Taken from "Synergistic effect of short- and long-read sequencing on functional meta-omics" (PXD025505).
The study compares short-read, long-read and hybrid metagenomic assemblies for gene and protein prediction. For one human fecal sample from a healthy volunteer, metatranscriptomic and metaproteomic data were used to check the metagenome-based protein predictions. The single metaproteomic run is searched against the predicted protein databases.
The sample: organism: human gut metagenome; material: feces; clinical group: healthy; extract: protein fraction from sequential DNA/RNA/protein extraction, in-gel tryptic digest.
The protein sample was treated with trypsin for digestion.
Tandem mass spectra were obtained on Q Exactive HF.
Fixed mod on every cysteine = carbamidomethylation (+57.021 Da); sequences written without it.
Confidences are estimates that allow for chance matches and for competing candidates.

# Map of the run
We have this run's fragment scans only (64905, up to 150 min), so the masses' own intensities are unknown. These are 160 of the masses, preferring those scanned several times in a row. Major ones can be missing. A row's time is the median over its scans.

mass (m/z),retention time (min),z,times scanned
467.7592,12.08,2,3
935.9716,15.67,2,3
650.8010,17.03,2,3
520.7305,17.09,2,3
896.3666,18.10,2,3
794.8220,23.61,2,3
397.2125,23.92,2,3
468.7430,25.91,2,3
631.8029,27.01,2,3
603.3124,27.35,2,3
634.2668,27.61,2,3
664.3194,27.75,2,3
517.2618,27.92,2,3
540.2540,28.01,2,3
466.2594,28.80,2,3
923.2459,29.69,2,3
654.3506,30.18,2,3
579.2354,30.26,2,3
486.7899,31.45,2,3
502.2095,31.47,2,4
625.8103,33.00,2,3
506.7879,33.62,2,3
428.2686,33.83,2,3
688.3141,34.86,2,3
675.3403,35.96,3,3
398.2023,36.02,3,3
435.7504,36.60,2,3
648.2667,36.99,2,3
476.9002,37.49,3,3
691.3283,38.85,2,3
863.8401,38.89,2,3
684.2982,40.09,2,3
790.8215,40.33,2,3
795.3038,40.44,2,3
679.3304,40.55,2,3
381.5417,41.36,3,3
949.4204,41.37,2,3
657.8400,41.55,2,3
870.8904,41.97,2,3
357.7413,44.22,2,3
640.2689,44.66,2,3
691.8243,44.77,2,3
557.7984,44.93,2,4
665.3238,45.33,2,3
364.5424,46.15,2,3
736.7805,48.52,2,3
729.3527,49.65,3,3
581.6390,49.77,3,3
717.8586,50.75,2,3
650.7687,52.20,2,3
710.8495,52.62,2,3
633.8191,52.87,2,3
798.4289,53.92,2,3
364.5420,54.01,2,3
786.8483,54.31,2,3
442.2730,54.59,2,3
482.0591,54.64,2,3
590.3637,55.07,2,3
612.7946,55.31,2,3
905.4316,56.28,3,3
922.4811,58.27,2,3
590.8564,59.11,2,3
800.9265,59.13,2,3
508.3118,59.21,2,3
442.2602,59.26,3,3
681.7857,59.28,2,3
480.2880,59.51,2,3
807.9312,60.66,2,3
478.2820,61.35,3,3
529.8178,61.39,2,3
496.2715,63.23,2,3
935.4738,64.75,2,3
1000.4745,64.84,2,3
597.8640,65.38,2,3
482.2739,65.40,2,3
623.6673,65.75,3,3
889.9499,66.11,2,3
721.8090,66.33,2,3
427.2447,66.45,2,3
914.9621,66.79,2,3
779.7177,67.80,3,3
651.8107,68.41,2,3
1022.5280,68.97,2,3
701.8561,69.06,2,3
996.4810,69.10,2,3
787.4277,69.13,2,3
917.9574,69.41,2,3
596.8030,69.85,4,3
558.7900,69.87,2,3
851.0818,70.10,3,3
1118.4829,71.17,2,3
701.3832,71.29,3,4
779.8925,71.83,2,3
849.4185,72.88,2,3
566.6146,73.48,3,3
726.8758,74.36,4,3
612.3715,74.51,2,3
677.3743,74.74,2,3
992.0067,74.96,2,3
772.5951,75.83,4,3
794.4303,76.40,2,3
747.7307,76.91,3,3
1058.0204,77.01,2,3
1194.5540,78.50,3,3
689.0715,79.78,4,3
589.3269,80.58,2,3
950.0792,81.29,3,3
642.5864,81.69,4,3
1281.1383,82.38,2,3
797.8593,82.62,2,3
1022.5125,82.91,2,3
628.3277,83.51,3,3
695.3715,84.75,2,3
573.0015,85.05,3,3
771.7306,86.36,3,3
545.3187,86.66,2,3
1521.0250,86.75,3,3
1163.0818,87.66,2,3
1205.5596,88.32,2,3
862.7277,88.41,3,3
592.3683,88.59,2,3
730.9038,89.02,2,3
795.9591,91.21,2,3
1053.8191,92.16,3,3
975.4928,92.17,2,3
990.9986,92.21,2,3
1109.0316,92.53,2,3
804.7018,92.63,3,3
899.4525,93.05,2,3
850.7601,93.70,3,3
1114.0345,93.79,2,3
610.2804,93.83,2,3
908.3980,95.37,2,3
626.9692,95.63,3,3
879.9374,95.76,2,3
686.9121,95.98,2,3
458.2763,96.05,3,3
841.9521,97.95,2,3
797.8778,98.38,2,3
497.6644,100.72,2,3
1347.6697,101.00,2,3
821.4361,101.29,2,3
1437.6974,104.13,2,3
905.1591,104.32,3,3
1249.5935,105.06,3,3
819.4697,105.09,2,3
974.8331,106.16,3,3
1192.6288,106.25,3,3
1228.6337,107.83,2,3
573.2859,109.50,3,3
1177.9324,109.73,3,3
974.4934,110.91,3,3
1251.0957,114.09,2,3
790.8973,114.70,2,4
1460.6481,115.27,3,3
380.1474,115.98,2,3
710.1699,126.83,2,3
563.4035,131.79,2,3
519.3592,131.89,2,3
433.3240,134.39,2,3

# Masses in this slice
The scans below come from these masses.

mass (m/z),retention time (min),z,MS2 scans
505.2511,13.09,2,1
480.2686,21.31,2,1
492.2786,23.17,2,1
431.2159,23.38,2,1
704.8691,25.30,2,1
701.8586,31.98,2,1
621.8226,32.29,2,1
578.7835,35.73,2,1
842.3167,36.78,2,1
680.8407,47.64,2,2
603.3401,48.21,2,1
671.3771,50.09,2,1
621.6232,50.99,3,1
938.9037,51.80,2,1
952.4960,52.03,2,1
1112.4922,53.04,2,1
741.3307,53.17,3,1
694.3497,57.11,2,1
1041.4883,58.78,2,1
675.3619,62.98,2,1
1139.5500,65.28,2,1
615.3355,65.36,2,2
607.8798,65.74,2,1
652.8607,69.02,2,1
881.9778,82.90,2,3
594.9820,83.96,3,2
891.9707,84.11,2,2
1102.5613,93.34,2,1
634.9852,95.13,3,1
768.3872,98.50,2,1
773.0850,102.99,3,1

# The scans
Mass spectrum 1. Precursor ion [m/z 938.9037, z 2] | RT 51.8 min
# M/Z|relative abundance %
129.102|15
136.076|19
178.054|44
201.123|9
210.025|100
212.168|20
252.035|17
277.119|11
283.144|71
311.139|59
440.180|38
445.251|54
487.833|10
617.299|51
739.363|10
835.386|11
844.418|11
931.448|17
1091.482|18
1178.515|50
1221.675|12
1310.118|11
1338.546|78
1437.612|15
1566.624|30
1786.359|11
ID: YFEVCSCSNLGDAQAR
Est. probability: 99%
Next best: none
Peak assignments: 136.076: imm(Y) | 277.119: FE internal | 283.144: a2 | 311.139: b2 | 440.180: b3 | 445.251: y4 | 617.299: y6 | 844.418: y8 | 931.448: y9 | 1091.482: y10 | 1178.515: y11 | 1338.546: y12 | 1437.612: y13

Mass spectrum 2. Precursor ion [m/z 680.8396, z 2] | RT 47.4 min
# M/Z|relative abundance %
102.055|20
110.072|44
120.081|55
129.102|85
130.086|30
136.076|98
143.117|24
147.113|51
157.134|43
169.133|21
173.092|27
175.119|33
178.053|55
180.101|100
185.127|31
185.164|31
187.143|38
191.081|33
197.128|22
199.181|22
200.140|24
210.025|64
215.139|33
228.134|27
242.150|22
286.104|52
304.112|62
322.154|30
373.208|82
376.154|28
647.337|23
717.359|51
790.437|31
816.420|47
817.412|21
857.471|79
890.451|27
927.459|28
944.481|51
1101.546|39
ID: SDTIQVACLPEK
Est. probability: 99%
Next best: none
Peak assignments: 102.055: imm(E) | 129.102: y1-H2O | 130.086: y1-NH3 | 147.113: y1 | 286.104: b3-H2O | 304.112: b3 | 373.208: y3 | 717.359: y6 | 816.420: y7 | 927.459: y8-NH3 | 944.481: y8

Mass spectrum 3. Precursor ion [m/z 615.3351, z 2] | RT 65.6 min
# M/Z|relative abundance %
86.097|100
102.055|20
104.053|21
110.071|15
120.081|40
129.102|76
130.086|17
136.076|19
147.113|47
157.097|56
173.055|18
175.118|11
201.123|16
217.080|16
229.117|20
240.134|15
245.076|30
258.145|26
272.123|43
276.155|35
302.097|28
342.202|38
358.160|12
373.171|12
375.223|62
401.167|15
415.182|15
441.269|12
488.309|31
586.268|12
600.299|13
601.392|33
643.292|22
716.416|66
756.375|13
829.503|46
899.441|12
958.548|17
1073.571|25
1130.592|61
ID: VGDELDLIVEK
Est. probability: 99%
Next best: none
Peak assignments: 86.097: imm(L/I) | 102.055: imm(E) | 129.102: a2 | 130.086: y1-NH3 | 147.113: y1 | 157.097: b2 | 173.055: GD internal | 201.123: LD-CO internal | 217.080: DE-CO internal | 229.117: LD internal | 245.076: DE internal | 258.145: y2-H2O | 272.123: b3 | 276.155: y2 | 302.097: GDE internal | 342.202: LDL internal | 358.160: DEL internal | 373.171: a4 | 375.223: y3 | 401.167: b4 | 415.182: GDEL internal | 441.269: DLIV internal | 488.309: y4 | 601.392: y5 | 716.416: y6 | 829.503: y7 | 958.548: y8 | 1073.571: y9 | 1130.592: y10

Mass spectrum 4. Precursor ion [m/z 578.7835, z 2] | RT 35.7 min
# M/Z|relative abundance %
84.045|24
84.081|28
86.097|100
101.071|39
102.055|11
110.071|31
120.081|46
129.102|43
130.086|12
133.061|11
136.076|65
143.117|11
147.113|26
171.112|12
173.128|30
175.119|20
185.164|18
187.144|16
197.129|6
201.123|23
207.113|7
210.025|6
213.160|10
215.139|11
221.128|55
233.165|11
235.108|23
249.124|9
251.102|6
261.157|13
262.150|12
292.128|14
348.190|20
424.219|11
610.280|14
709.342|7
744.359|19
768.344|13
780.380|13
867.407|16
ID: TFQAVADYNK
Est. probability: 99%
Next best: none
Peak assignments: 84.045: imm(Q-NH3) | 84.081: imm(K-NH3) | 101.071: imm(Q) | 120.081: imm(F) | 129.102: y1-H2O | 130.086: y1-NH3 | 136.076: imm(Y) | 147.113: y1 | 221.128: a2 | 249.124: b2 | 261.157: y2 | 424.219: y3 | 610.280: y5 | 709.342: y6 | 780.380: y7

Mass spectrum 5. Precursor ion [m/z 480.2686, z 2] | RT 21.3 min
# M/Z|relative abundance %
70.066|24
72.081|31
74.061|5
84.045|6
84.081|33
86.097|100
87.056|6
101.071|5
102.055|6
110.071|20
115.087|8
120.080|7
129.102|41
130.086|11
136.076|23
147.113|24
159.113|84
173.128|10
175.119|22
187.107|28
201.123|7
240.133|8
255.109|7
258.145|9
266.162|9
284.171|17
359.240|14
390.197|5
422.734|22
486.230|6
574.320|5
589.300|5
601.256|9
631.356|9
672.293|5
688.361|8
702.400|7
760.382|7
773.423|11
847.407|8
ID: SVAAYAIHK
Est. probability: 99%
Next best: none
Peak assignments: 72.081: imm(V) | 84.081: imm(K-NH3) | 86.097: imm(L/I) | 110.071: imm(H) | 129.102: y1-H2O | 130.086: y1-NH3 | 136.076: imm(Y) | 147.113: y1 | 159.113: a2 | 187.107: b2 | 240.133: b3-H2O | 258.145: b3 | 266.162: y2-H2O | 284.171: y2 | 631.356: y5 | 773.423: y7

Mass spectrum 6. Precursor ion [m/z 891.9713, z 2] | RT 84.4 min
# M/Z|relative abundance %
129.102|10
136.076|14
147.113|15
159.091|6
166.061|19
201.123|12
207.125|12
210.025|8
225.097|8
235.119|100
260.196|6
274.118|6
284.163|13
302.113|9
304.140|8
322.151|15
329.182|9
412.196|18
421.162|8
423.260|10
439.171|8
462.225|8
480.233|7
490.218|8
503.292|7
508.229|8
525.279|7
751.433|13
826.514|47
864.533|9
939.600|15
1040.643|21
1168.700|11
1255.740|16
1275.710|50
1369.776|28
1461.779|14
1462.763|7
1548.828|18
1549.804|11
ID: PHSWPWQISLQYLK
Est. probability: 99%
Next best: none
Peak assignments: 129.102: y1-H2O | 136.076: imm(Y) | 147.113: y1 | 159.091: imm(W) | 201.123: IS internal | 207.125: a2 | 225.097: HS internal | 235.119: b2 | 260.196: y2 | 274.118: SW internal | 304.140: b3-H2O | 322.151: b3 | 329.182: QIS internal | 412.196: PWQ internal | 423.260: y3 | 480.233: a4 | 490.218: b4-H2O | 508.229: b4 | 525.279: PWQI internal | 751.433: y6 | 1275.710: y10 | 1461.779: y11 | 1548.828: y12

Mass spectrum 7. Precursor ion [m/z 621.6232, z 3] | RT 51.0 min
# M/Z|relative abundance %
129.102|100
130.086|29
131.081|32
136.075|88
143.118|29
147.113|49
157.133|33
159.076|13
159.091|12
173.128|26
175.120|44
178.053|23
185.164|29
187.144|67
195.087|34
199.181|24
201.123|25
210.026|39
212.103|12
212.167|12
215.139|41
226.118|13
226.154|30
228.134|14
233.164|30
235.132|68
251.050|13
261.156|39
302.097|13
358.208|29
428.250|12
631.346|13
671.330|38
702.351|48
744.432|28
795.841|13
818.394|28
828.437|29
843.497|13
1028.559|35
ID: SAICFEAQHFPDTPNK as its M+1 isotope
Est. probability: 90%
Next best: none
Peak assignments: 129.102: y1-H2O | 130.086: y1-NH3 | 131.081: y2^2 | 147.113: y1 | 159.076: b2 | 261.156: y2 | 358.208: y3 | 671.330: y6 | 795.841: y13^2 | 818.394: y7

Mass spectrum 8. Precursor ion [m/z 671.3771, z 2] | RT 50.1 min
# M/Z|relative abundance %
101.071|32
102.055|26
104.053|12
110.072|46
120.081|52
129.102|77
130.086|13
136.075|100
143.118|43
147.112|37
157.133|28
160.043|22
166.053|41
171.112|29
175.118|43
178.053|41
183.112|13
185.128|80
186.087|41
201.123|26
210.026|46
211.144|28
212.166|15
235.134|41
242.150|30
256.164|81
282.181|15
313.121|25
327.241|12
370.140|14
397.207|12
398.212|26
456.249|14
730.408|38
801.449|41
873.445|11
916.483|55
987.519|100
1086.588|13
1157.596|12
ID: LAAVADASAVNIAR
Est. probability: 99%
Next best: none
Peak assignments: 157.133: a2 | 175.118: y1 | 185.128: b2 | 242.150: AAV internal | 256.164: b3 | 456.249: y4-NH3 | 801.449: y8 | 916.483: y9 | 987.519: y10 | 1086.588: y11

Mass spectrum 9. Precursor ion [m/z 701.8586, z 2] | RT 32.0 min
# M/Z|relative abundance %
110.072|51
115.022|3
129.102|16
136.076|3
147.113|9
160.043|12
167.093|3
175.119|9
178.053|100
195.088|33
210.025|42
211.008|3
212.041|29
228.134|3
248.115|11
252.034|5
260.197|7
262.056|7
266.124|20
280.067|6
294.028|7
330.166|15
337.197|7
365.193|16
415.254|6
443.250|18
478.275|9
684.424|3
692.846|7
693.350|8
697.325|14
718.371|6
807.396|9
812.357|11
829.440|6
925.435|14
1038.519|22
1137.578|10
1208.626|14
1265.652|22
ID: HGAVLIDNSSAYR
Est. probability: 99%
Next best: none
Peak assignments: 110.072: imm(H) | 136.076: imm(Y) | 167.093: a2 | 175.119: y1 | 195.088: b2 | 228.134: GAV internal | 248.115: b3-H2O | 266.124: b3 | 337.197: a4 | 365.193: b4 | 478.275: b5 | 692.846: precursor-H2O^2 | 693.350: precursor-NH3^2 | 697.325: y6 | 812.357: y7 | 925.435: y8 | 1038.519: y9 | 1137.578: y10 | 1208.626: y11 | 1265.652: y12

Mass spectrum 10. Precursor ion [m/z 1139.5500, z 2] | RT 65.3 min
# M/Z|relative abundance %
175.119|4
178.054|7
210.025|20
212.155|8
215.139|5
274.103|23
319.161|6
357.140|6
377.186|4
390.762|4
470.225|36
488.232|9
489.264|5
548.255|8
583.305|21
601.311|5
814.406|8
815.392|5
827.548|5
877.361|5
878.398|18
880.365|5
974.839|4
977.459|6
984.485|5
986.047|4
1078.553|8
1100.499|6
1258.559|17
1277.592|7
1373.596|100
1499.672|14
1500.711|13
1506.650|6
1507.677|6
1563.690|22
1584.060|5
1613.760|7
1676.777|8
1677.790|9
ID: SDAITIIGGGDSAAAVNQM(ox)GLGDK as its M+1 isotope
Est. probability: 90%
Next best: none
Peak assignments: 274.103: b3 | 319.161: y3 | 470.225: b5-H2O | 488.232: b5 | 489.264: y5 | 583.305: b6-H2O | 601.311: b6 | 878.398: y8 | 977.459: y9 | 1277.592: y13 | 1506.650: y16 | 1563.690: y17 | 1676.777: y18 | 1677.790: y18 iso1

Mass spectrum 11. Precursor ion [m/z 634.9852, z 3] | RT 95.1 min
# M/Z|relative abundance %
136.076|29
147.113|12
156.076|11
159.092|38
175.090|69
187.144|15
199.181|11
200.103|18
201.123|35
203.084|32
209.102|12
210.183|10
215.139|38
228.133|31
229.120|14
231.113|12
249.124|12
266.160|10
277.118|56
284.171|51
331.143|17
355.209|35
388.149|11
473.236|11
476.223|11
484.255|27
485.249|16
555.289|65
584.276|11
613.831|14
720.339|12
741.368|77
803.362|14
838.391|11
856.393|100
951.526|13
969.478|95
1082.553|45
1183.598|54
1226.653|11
ID: MAQFELTLLDWAEAHK
Est. probability: 99%
Next best: none
Peak assignments: 147.113: y1 | 159.092: imm(W) | 175.090: a2 | 187.144: LT-CO internal | 200.103: AQ internal | 201.123: LD-CO internal | 203.084: b2 | 209.102: AH internal | 215.139: LT internal | 229.120: LD internal | 249.124: FE-CO internal | 266.160: y2-H2O | 277.118: FE internal | 284.171: y2 | 331.143: b3 | 355.209: y3 | 484.255: y4 | 555.289: y5 | 720.339: b6 | 741.368: y6 | 838.391: y7-H2O | 856.393: y7 | 969.478: y8 | 1082.553: y9

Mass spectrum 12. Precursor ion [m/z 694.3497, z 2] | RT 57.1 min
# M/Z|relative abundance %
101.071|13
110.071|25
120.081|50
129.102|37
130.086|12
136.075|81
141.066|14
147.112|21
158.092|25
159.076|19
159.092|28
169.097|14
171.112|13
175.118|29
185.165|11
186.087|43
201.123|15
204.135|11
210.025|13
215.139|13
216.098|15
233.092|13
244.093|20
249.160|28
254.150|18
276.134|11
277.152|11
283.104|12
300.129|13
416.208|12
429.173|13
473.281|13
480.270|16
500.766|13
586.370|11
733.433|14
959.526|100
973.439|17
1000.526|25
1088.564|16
ID: NANEPEFLQAVR
Est. probability: 99%
Next best: none
Peak assignments: 101.071: imm(Q) | 120.081: imm(F) | 158.092: a2 | 171.112: AV internal | 175.118: y1 | 186.087: b2 | 216.098: NE-CO internal | 244.093: NE internal | 283.104: b3-NH3 | 300.129: b3 | 429.173: b4 | 473.281: y4 | 480.270: y8^2 | 586.370: y5 | 733.433: y6 | 959.526: y8 | 1088.564: y9

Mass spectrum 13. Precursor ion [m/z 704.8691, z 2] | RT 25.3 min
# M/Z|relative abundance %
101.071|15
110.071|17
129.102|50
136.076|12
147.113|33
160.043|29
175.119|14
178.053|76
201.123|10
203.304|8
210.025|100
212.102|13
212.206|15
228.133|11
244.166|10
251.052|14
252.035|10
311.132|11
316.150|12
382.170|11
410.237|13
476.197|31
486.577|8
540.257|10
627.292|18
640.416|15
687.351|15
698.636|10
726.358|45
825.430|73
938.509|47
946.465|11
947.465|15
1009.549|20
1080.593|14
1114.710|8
ID: EAGAAAIVVSNHGGR
Est. probability: 99%
Next best: none
Peak assignments: 110.071: imm(H) | 175.119: y1 | 311.132: b4-H2O | 382.170: b5-H2O | 540.257: y5 | 627.292: y6 | 726.358: y7 | 825.430: y8 | 938.509: y9 | 1009.549: y10 | 1080.593: y11

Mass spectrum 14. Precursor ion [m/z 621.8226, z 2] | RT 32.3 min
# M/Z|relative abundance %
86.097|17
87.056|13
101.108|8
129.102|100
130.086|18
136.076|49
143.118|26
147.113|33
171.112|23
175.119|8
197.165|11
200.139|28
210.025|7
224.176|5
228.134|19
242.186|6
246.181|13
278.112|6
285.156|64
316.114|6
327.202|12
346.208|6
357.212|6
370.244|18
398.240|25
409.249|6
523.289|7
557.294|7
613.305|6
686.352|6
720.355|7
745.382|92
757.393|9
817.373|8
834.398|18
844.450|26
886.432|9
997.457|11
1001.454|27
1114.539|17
ID: KLDEAYNYVK
Est. probability: 99%
Next best: none
Peak assignments: 86.097: imm(L/I) | 87.056: imm(N) | 101.108: a1 | 129.102: y1-H2O | 130.086: y1-NH3 | 136.076: imm(Y) | 147.113: y1 | 224.176: b2-H2O | 242.186: b2 | 246.181: y2 | 316.114: DEA internal | 357.212: b3 | 409.249: y3 | 523.289: y4 | 557.294: b5 | 613.305: precursor-NH3^2 | 686.352: y5 | 720.355: b6 | 757.393: y6 | 817.373: b7-NH3 | 834.398: b7 | 886.432: y7 | 997.457: b8 | 1001.454: y8 | 1114.539: y9

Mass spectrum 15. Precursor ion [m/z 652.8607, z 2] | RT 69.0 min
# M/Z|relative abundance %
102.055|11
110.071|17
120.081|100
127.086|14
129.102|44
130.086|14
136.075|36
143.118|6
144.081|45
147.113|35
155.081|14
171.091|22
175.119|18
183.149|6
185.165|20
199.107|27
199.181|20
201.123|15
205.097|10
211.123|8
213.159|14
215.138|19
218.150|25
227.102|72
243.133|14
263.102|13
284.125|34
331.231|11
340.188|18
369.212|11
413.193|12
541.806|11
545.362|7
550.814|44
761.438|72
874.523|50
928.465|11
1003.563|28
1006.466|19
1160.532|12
ID: FGPEISETLLAK
Est. probability: 99%
Next best: none
Peak assignments: 102.055: imm(E) | 120.081: imm(F) | 127.086: GP-CO internal | 129.102: y1-H2O | 130.086: y1-NH3 | 147.113: y1 | 155.081: GP internal | 199.107: PE-CO internal | 201.123: y2-NH3 | 205.097: b2 | 215.138: TL internal | 218.150: y2 | 227.102: PE internal | 243.133: EI internal | 284.125: GPE internal | 331.231: y3 | 340.188: PEI internal | 541.806: y10-H2O^2 | 545.362: y5 | 550.814: y10^2 | 761.438: y7 | 874.523: y8 | 1003.563: y9

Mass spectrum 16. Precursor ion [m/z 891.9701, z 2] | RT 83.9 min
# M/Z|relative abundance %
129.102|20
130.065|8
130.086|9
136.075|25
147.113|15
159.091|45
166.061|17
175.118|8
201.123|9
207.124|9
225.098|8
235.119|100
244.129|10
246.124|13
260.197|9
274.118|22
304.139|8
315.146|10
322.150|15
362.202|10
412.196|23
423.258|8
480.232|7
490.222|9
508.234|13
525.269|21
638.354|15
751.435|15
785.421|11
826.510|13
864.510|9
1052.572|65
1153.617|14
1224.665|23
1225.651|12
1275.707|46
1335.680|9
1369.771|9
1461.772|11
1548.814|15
Same precursor as scan 6. Shared peaks include scan 6's b4, y1, y2, y3, y6, y10, y11 and y12.
ID: PHSWPWQISLQYLK
Est. probability: 99%
Next best: none
Peak assignments: 129.102: y1-H2O | 130.086: y1-NH3 | 136.075: imm(Y) | 147.113: y1 | 159.091: imm(W) | 201.123: IS internal | 207.124: a2 | 225.098: HS internal | 235.119: b2 | 246.124: SW-CO internal | 260.197: y2 | 274.118: SW internal | 304.139: b3-H2O | 315.146: WQ internal | 322.150: b3 | 412.196: PWQ internal | 423.258: y3 | 480.232: a4 | 490.222: b4-H2O | 508.234: b4 | 638.354: y10^2 | 751.435: y6 | 864.510: y7 | 1275.707: y10 | 1461.772: y11 | 1548.814: y12

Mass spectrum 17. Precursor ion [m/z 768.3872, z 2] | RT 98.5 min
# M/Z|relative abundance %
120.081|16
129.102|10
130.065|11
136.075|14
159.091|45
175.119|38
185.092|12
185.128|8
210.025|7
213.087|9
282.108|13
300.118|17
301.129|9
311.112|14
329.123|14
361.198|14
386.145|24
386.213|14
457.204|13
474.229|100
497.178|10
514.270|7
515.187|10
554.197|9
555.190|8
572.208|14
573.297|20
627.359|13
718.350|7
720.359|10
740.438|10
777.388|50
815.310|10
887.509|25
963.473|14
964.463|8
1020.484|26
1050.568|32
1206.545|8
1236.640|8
ID: DPSWYFLLQGPGR
Est. probability: 99%
Next best: none
Peak assignments: 120.081: imm(F) | 136.075: imm(Y) | 159.091: imm(W) | 175.119: y1 | 185.092: a2 | 213.087: b2 | 282.108: b3-H2O | 300.118: b3 | 386.213: y4 | 514.270: y5 | 627.359: y6 | 740.438: y7 | 887.509: y8 | 1050.568: y9 | 1236.640: y10

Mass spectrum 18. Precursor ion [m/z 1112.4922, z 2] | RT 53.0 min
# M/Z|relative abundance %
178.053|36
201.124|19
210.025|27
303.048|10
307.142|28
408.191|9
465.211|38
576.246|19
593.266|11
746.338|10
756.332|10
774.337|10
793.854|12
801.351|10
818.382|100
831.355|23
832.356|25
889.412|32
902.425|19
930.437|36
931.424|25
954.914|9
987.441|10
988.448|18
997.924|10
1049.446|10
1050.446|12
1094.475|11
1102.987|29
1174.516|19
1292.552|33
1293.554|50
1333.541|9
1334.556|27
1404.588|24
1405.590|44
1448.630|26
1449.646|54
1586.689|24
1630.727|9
ID: DISGYTHGVGWCAPQQGTCK as its M+2 isotope
Est. probability: 99%
Next best: none
Peak assignments: 201.124: a2 | 307.142: y2 | 408.191: y3 | 465.211: y4 | 576.246: y5-NH3 | 593.266: y5 | 746.338: a7 | 756.332: b7-H2O | 774.337: b7 | 801.351: y7-NH3 | 818.382: y7 | 831.355: b8 | 832.356: b8 iso1 | 889.412: y8 | 930.437: b9 | 987.441: b10 | 988.448: b10 iso1 | 1049.446: y9 | 1050.446: y9 iso1 | 1102.987: precursor-NH3^2 | 1292.552: y11 | 1293.554: y11 iso1 | 1333.541: b12 | 1404.588: b13 | 1405.590: b13 iso1 | 1448.630: y13 | 1449.646: y13 iso1

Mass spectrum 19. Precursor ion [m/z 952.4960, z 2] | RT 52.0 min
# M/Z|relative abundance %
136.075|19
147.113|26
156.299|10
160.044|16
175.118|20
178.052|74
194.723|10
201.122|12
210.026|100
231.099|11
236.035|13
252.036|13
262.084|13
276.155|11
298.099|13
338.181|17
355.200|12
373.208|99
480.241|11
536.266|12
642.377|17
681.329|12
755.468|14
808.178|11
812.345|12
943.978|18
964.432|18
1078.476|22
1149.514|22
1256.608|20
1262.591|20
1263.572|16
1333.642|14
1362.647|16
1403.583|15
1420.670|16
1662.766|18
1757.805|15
ID: KLLESAIANAENNYPEK
Est. probability: 99%
Next best: none
Peak assignments: 136.075: imm(Y) | 147.113: y1 | 276.155: y2 | 355.200: y3-H2O | 373.208: y3 | 536.266: y4 | 642.377: b6 | 755.468: b7 | 943.978: precursor-NH3^2 | 964.432: y8 | 1078.476: y9 | 1149.514: y10 | 1262.591: y11 | 1333.642: y12 | 1420.670: y13 | 1662.766: y15

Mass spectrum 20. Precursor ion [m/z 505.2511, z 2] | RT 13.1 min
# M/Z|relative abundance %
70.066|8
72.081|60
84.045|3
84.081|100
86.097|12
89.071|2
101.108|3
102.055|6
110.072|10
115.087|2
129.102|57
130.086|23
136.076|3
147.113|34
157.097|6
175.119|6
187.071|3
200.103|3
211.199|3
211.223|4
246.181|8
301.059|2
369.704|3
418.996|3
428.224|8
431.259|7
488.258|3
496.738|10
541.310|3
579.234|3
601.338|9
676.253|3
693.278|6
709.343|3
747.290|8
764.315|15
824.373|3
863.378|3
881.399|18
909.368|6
ID: KGDYDNAVK
Est. probability: 99%
Next best: none
Peak assignments: 72.081: imm(V) | 84.081: imm(K-NH3) | 101.108: a1 | 129.102: y1-H2O | 130.086: y1-NH3 | 136.076: imm(Y) | 147.113: y1 | 246.181: y2 | 431.259: y4 | 496.738: precursor-NH3^2 | 579.234: b5 | 676.253: b6-NH3 | 693.278: b6 | 709.343: y6 | 747.290: b7-NH3 | 764.315: b7 | 824.373: y7 | 863.378: b8 | 881.399: y8

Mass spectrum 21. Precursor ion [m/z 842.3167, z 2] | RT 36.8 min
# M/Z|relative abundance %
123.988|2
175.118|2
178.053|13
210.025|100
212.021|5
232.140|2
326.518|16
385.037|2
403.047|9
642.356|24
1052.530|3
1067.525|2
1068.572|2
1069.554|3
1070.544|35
ID: no peptide assigned

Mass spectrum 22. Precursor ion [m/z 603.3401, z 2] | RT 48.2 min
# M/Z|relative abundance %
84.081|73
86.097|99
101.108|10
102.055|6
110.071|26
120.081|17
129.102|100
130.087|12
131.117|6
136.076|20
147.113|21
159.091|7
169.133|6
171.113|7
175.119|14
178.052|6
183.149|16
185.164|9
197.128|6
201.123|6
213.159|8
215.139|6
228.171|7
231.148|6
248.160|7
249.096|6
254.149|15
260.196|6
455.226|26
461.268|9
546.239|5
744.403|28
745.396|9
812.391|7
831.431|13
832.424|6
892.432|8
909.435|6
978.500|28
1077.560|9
ID: KVFSPWSNLK
Est. probability: 99%
Next best: none
Peak assignments: 84.081: imm(K-NH3) | 86.097: imm(L/I) | 101.108: a1 | 120.081: imm(F) | 129.102: y1-H2O | 130.087: y1-NH3 | 147.113: y1 | 159.091: imm(W) | 228.171: b2 | 260.196: y2 | 461.268: y4 | 744.403: y6 | 745.396: b6 | 831.431: y7 | 832.424: b7 | 978.500: y8 | 1077.560: y9

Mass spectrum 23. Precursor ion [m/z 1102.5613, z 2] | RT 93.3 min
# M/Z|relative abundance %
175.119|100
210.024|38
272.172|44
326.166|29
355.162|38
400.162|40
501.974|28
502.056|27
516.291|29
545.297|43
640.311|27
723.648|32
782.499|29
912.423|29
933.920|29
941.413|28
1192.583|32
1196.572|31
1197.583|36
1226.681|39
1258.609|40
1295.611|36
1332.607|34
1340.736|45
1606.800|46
ID: not identified

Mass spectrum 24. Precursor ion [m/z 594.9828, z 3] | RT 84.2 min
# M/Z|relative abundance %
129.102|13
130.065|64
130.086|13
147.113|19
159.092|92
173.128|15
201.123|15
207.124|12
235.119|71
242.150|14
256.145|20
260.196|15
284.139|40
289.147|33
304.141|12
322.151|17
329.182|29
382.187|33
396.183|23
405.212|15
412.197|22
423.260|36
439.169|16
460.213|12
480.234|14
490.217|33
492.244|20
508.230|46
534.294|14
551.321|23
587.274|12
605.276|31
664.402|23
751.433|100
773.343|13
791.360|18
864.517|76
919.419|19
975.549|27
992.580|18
Same neutral mass as scan 16, at another charge and at about the same time. Shared peaks include scan 16's b2, b3, b4, y1, y2, y3, y6 and y7.
ID: PHSWPWQISLQYLK
Est. probability: 99%
Next best: none
Peak assignments: 129.102: y1-H2O | 130.086: y1-NH3 | 147.113: y1 | 159.092: imm(W) | 173.128: IS-CO internal | 201.123: IS internal | 207.124: a2 | 235.119: b2 | 242.150: QI internal | 256.145: WP-CO internal | 260.196: y2 | 284.139: WP internal | 304.141: b3-H2O | 322.151: b3 | 329.182: QIS internal | 396.183: b6^2 | 405.212: LQY internal | 412.197: PWQ internal | 423.260: y3 | 460.213: b7^2 | 480.234: a4 | 490.217: b4-H2O | 492.244: SLQY internal | 508.230: b4 | 534.294: y4-NH3 | 551.321: y4 | 587.274: b5-H2O | 605.276: b5 | 664.402: y5 | 751.433: y6 | 791.360: b6 | 864.517: y7 | 919.419: b7 | 975.549: y8-NH3 | 992.580: y8

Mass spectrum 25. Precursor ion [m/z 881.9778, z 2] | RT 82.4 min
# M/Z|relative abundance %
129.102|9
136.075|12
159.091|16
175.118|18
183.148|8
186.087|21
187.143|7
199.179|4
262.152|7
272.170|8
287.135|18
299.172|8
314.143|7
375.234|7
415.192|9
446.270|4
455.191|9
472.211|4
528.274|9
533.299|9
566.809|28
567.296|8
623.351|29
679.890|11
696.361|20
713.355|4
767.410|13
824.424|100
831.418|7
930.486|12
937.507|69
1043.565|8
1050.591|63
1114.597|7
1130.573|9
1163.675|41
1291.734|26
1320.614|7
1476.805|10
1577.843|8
ID: GQTGQQLLLGAYSALSR
Est. probability: 99%
Next best: none
Peak assignments: 136.075: imm(Y) | 175.118: y1 | 186.087: b2 | 262.152: y2 | 287.135: b3 | 314.143: GQQ internal | 375.234: y3 | 415.192: QTGQ internal | 446.270: y4 | 455.191: b5-NH3 | 472.211: b5 | 533.299: y5 | 696.361: y6 | 713.355: b7 | 767.410: y7 | 824.424: y8 | 937.507: y9 | 1050.591: y10 | 1163.675: y11 | 1291.734: y12 | 1476.805: y14 | 1577.843: y15

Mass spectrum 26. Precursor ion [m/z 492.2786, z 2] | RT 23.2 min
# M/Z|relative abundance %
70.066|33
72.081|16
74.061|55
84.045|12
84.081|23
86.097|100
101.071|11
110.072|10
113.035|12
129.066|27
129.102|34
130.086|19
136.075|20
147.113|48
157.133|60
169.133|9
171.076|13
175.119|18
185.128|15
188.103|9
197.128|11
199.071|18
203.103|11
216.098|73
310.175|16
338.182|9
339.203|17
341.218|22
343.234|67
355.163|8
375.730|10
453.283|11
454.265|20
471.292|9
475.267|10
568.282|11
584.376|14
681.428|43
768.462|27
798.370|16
ID: TNSPIQPVK
Est. probability: 99%
Next best: none
Peak assignments: 70.066: imm(P) | 72.081: imm(V) | 74.061: a1 | 84.045: imm(Q-NH3) | 84.081: imm(K-NH3) | 86.097: imm(L/I) | 101.071: imm(Q) | 129.102: y1-H2O | 130.086: y1-NH3 | 147.113: y1 | 169.133: PV-CO internal | 188.103: a2 | 197.128: PV internal | 199.071: b2-NH3 | 216.098: b2 | 339.203: PIQ internal | 341.218: y6^2 | 343.234: y3 | 375.730: y7-H2O^2 | 453.283: y4-H2O | 454.265: y4-NH3 | 471.292: y4 | 584.376: y5 | 681.428: y6 | 768.462: y7

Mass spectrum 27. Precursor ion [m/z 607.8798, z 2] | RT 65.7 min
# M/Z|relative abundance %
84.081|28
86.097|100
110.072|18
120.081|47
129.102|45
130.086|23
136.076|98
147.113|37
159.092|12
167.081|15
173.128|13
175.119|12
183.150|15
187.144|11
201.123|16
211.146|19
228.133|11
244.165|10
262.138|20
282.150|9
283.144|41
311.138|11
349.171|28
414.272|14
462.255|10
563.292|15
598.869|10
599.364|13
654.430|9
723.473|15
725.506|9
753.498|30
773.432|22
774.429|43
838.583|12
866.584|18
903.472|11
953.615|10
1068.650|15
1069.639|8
ID: RLALLSVLSDK
Est. probability: 99%
Next best: none
Peak assignments: 84.081: imm(K-NH3) | 86.097: imm(L/I) | 129.102: y1-H2O | 130.086: y1-NH3 | 147.113: y1 | 262.138: y2 | 349.171: y3 | 462.255: y4 | 598.869: precursor-H2O^2 | 599.364: precursor-NH3^2 | 654.430: b6 | 725.506: a7 | 753.498: b7 | 838.583: a8 | 866.584: b8 | 953.615: b9 | 1068.650: b10

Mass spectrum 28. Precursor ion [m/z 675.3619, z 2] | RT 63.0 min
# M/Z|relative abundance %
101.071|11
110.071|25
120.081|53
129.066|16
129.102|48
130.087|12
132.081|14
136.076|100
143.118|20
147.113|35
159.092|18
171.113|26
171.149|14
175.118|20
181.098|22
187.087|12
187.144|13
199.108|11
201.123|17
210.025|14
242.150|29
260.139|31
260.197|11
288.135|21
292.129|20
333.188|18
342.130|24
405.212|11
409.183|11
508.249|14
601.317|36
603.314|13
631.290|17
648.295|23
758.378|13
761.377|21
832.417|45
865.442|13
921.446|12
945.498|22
ID: GLAYIAIAEDGTR
Est. probability: 90%
Next best: none
Peak assignments: 136.076: imm(Y) | 143.118: a2 | 171.113: b2 | 175.118: y1 | 242.150: b3 | 333.188: y3 | 405.212: b4 | 648.295: y6 | 761.377: y7 | 832.417: y8 | 945.498: y9

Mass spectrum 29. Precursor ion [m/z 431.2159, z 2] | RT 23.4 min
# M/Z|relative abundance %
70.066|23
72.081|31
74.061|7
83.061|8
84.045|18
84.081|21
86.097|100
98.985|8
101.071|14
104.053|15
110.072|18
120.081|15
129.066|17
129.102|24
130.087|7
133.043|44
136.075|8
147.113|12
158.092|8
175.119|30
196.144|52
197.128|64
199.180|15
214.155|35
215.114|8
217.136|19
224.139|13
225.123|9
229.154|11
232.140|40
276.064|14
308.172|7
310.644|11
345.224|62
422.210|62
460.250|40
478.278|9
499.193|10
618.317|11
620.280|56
ID: QICDIGR
Est. probability: 99%
Next best: none
Peak assignments: 84.045: imm(Q-NH3) | 86.097: imm(L/I) | 101.071: a1 | 133.043: imm(C(cam)) | 158.092: y1-NH3 | 175.119: y1 | 214.155: a2 | 215.114: y2-NH3 | 224.139: b2-H2O | 225.123: b2-NH3 | 232.140: y2 | 276.064: CD internal | 310.644: y5^2 | 345.224: y3 | 422.210: precursor-H2O^2 | 460.250: y4 | 499.193: b4-H2O | 620.280: y5

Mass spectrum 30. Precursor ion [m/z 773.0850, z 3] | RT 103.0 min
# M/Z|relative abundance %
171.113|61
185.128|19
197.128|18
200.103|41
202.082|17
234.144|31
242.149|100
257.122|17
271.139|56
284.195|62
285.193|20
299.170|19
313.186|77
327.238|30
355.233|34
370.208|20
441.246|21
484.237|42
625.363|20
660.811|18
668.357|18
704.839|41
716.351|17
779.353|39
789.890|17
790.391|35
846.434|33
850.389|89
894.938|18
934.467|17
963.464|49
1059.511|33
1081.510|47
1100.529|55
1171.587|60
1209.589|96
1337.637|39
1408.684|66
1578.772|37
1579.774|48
ID: IGIAAQALGIAQGAFEHALSYSK as its M+1 isotope
Est. probability: 99%
Next best: none
Peak assignments: 171.113: b2 | 185.128: IA internal | 200.103: AQ internal | 234.144: y2 | 242.149: GIA internal | 257.122: AQG internal | 271.139: AAQ internal | 284.195: b3 | 299.170: y5^2 | 313.186: QAL internal | 327.238: a4 | 355.233: b4 | 370.208: QALG internal | 484.237: y4 | 625.363: b7 | 660.811: y12-NH3^2 | 668.357: y6 | 704.839: y13^2 | 789.890: y15^2 | 790.391: y15^2 iso1 | 846.434: y16^2 | 934.467: y8 | 1081.510: y9 | 1209.589: y11 | 1337.637: y12 | 1408.684: y13 | 1578.772: y15 | 1579.774: y15 iso1

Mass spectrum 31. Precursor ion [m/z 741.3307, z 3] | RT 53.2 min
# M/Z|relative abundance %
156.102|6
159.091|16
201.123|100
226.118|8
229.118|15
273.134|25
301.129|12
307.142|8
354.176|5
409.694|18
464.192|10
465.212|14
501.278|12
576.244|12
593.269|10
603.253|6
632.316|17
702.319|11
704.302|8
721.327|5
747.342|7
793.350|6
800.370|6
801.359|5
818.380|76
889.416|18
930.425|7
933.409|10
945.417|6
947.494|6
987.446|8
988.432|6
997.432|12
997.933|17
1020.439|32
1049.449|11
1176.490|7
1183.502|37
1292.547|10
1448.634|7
ID: DISGYTHGVGWCAPQQGTCK
Est. probability: 99%
Next best: none
Peak assignments: 159.091: imm(W) | 201.123: a2 | 226.118: PQ internal | 229.118: b2 | 307.142: y2 | 354.176: PQQ internal | 409.694: y7^2 | 465.212: y4 | 576.244: y5-NH3 | 593.269: y5 | 704.302: y6-NH3 | 721.327: y6 | 793.350: y14^2 | 800.370: y7-H2O | 801.359: y7-NH3 | 818.380: y7 | 889.416: y8 | 930.425: b9 | 987.446: b10 | 988.432: y18-H2O^2 | 997.432: y18^2 | 997.933: y18^2 iso1 | 1049.449: y9 | 1292.547: y11 | 1448.634: y13
Another precursor seems to contribute: NWYSDADMPASAR [z=2] - 301.129: b2 | 464.192: b3 | 501.278: y5 | 632.316: y6 | 747.342: y7 | 933.409: y9 | 1020.439: y10 | 1183.502: y11

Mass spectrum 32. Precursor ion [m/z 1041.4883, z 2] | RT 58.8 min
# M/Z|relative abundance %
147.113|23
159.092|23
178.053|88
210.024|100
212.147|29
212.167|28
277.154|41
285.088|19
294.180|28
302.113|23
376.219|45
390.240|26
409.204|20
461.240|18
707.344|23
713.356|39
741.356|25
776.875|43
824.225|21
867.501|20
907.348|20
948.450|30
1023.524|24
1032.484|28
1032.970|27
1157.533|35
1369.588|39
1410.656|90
ID: WDLDAAGSQGRPDYAGQFK
Est. probability: 99%
Next best: none
Peak assignments: 147.113: y1 | 159.092: imm(W) | 277.154: y2-NH3 | 294.180: y2 | 302.113: b2 | 713.356: y6 | 741.356: y14^2 | 776.875: y15^2 | 948.450: y18^2 | 1032.484: precursor-H2O^2 | 1032.970: precursor-NH3^2 | 1157.533: b11 | 1369.588: b13 | 1410.656: y13

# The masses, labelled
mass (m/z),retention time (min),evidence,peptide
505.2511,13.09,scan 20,KGDYDNAVK
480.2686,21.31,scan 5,SVAAYAIHK
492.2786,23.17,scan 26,TNSPIQPVK
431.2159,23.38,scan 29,QICDIGR
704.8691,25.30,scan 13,EAGAAAIVVSNHGGR
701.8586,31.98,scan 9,HGAVLIDNSSAYR
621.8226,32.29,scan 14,KLDEAYNYVK
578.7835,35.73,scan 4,TFQAVADYNK
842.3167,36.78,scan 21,unknown
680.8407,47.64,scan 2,SDTIQVACLPEK
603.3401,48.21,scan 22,KVFSPWSNLK
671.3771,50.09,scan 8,LAAVADASAVNIAR
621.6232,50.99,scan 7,SAICFEAQHFPDTPNK as its M+1 isotope
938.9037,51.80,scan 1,YFEVCSCSNLGDAQAR
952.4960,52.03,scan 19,KLLESAIANAENNYPEK
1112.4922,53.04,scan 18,DISGYTHGVGWCAPQQGTCK as its M+2 isotope
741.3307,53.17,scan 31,DISGYTHGVGWCAPQQGTCK
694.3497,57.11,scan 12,NANEPEFLQAVR
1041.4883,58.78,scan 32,WDLDAAGSQGRPDYAGQFK
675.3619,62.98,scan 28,GLAYIAIAEDGTR
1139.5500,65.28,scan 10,SDAITIIGGGDSAAAVNQM(ox)GLGDK as its M+1 isotope
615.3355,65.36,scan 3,VGDELDLIVEK
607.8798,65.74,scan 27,RLALLSVLSDK
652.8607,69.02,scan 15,FGPEISETLLAK
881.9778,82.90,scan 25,GQTGQQLLLGAYSALSR
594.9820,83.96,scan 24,PHSWPWQISLQYLK
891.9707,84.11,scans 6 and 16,PHSWPWQISLQYLK
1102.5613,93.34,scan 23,unknown
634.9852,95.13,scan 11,MAQFELTLLDWAEAHK
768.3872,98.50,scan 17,DPSWYFLLQGPGR
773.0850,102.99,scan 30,IGIAAQALGIAQGAFEHALSYSK as its M+1 isotope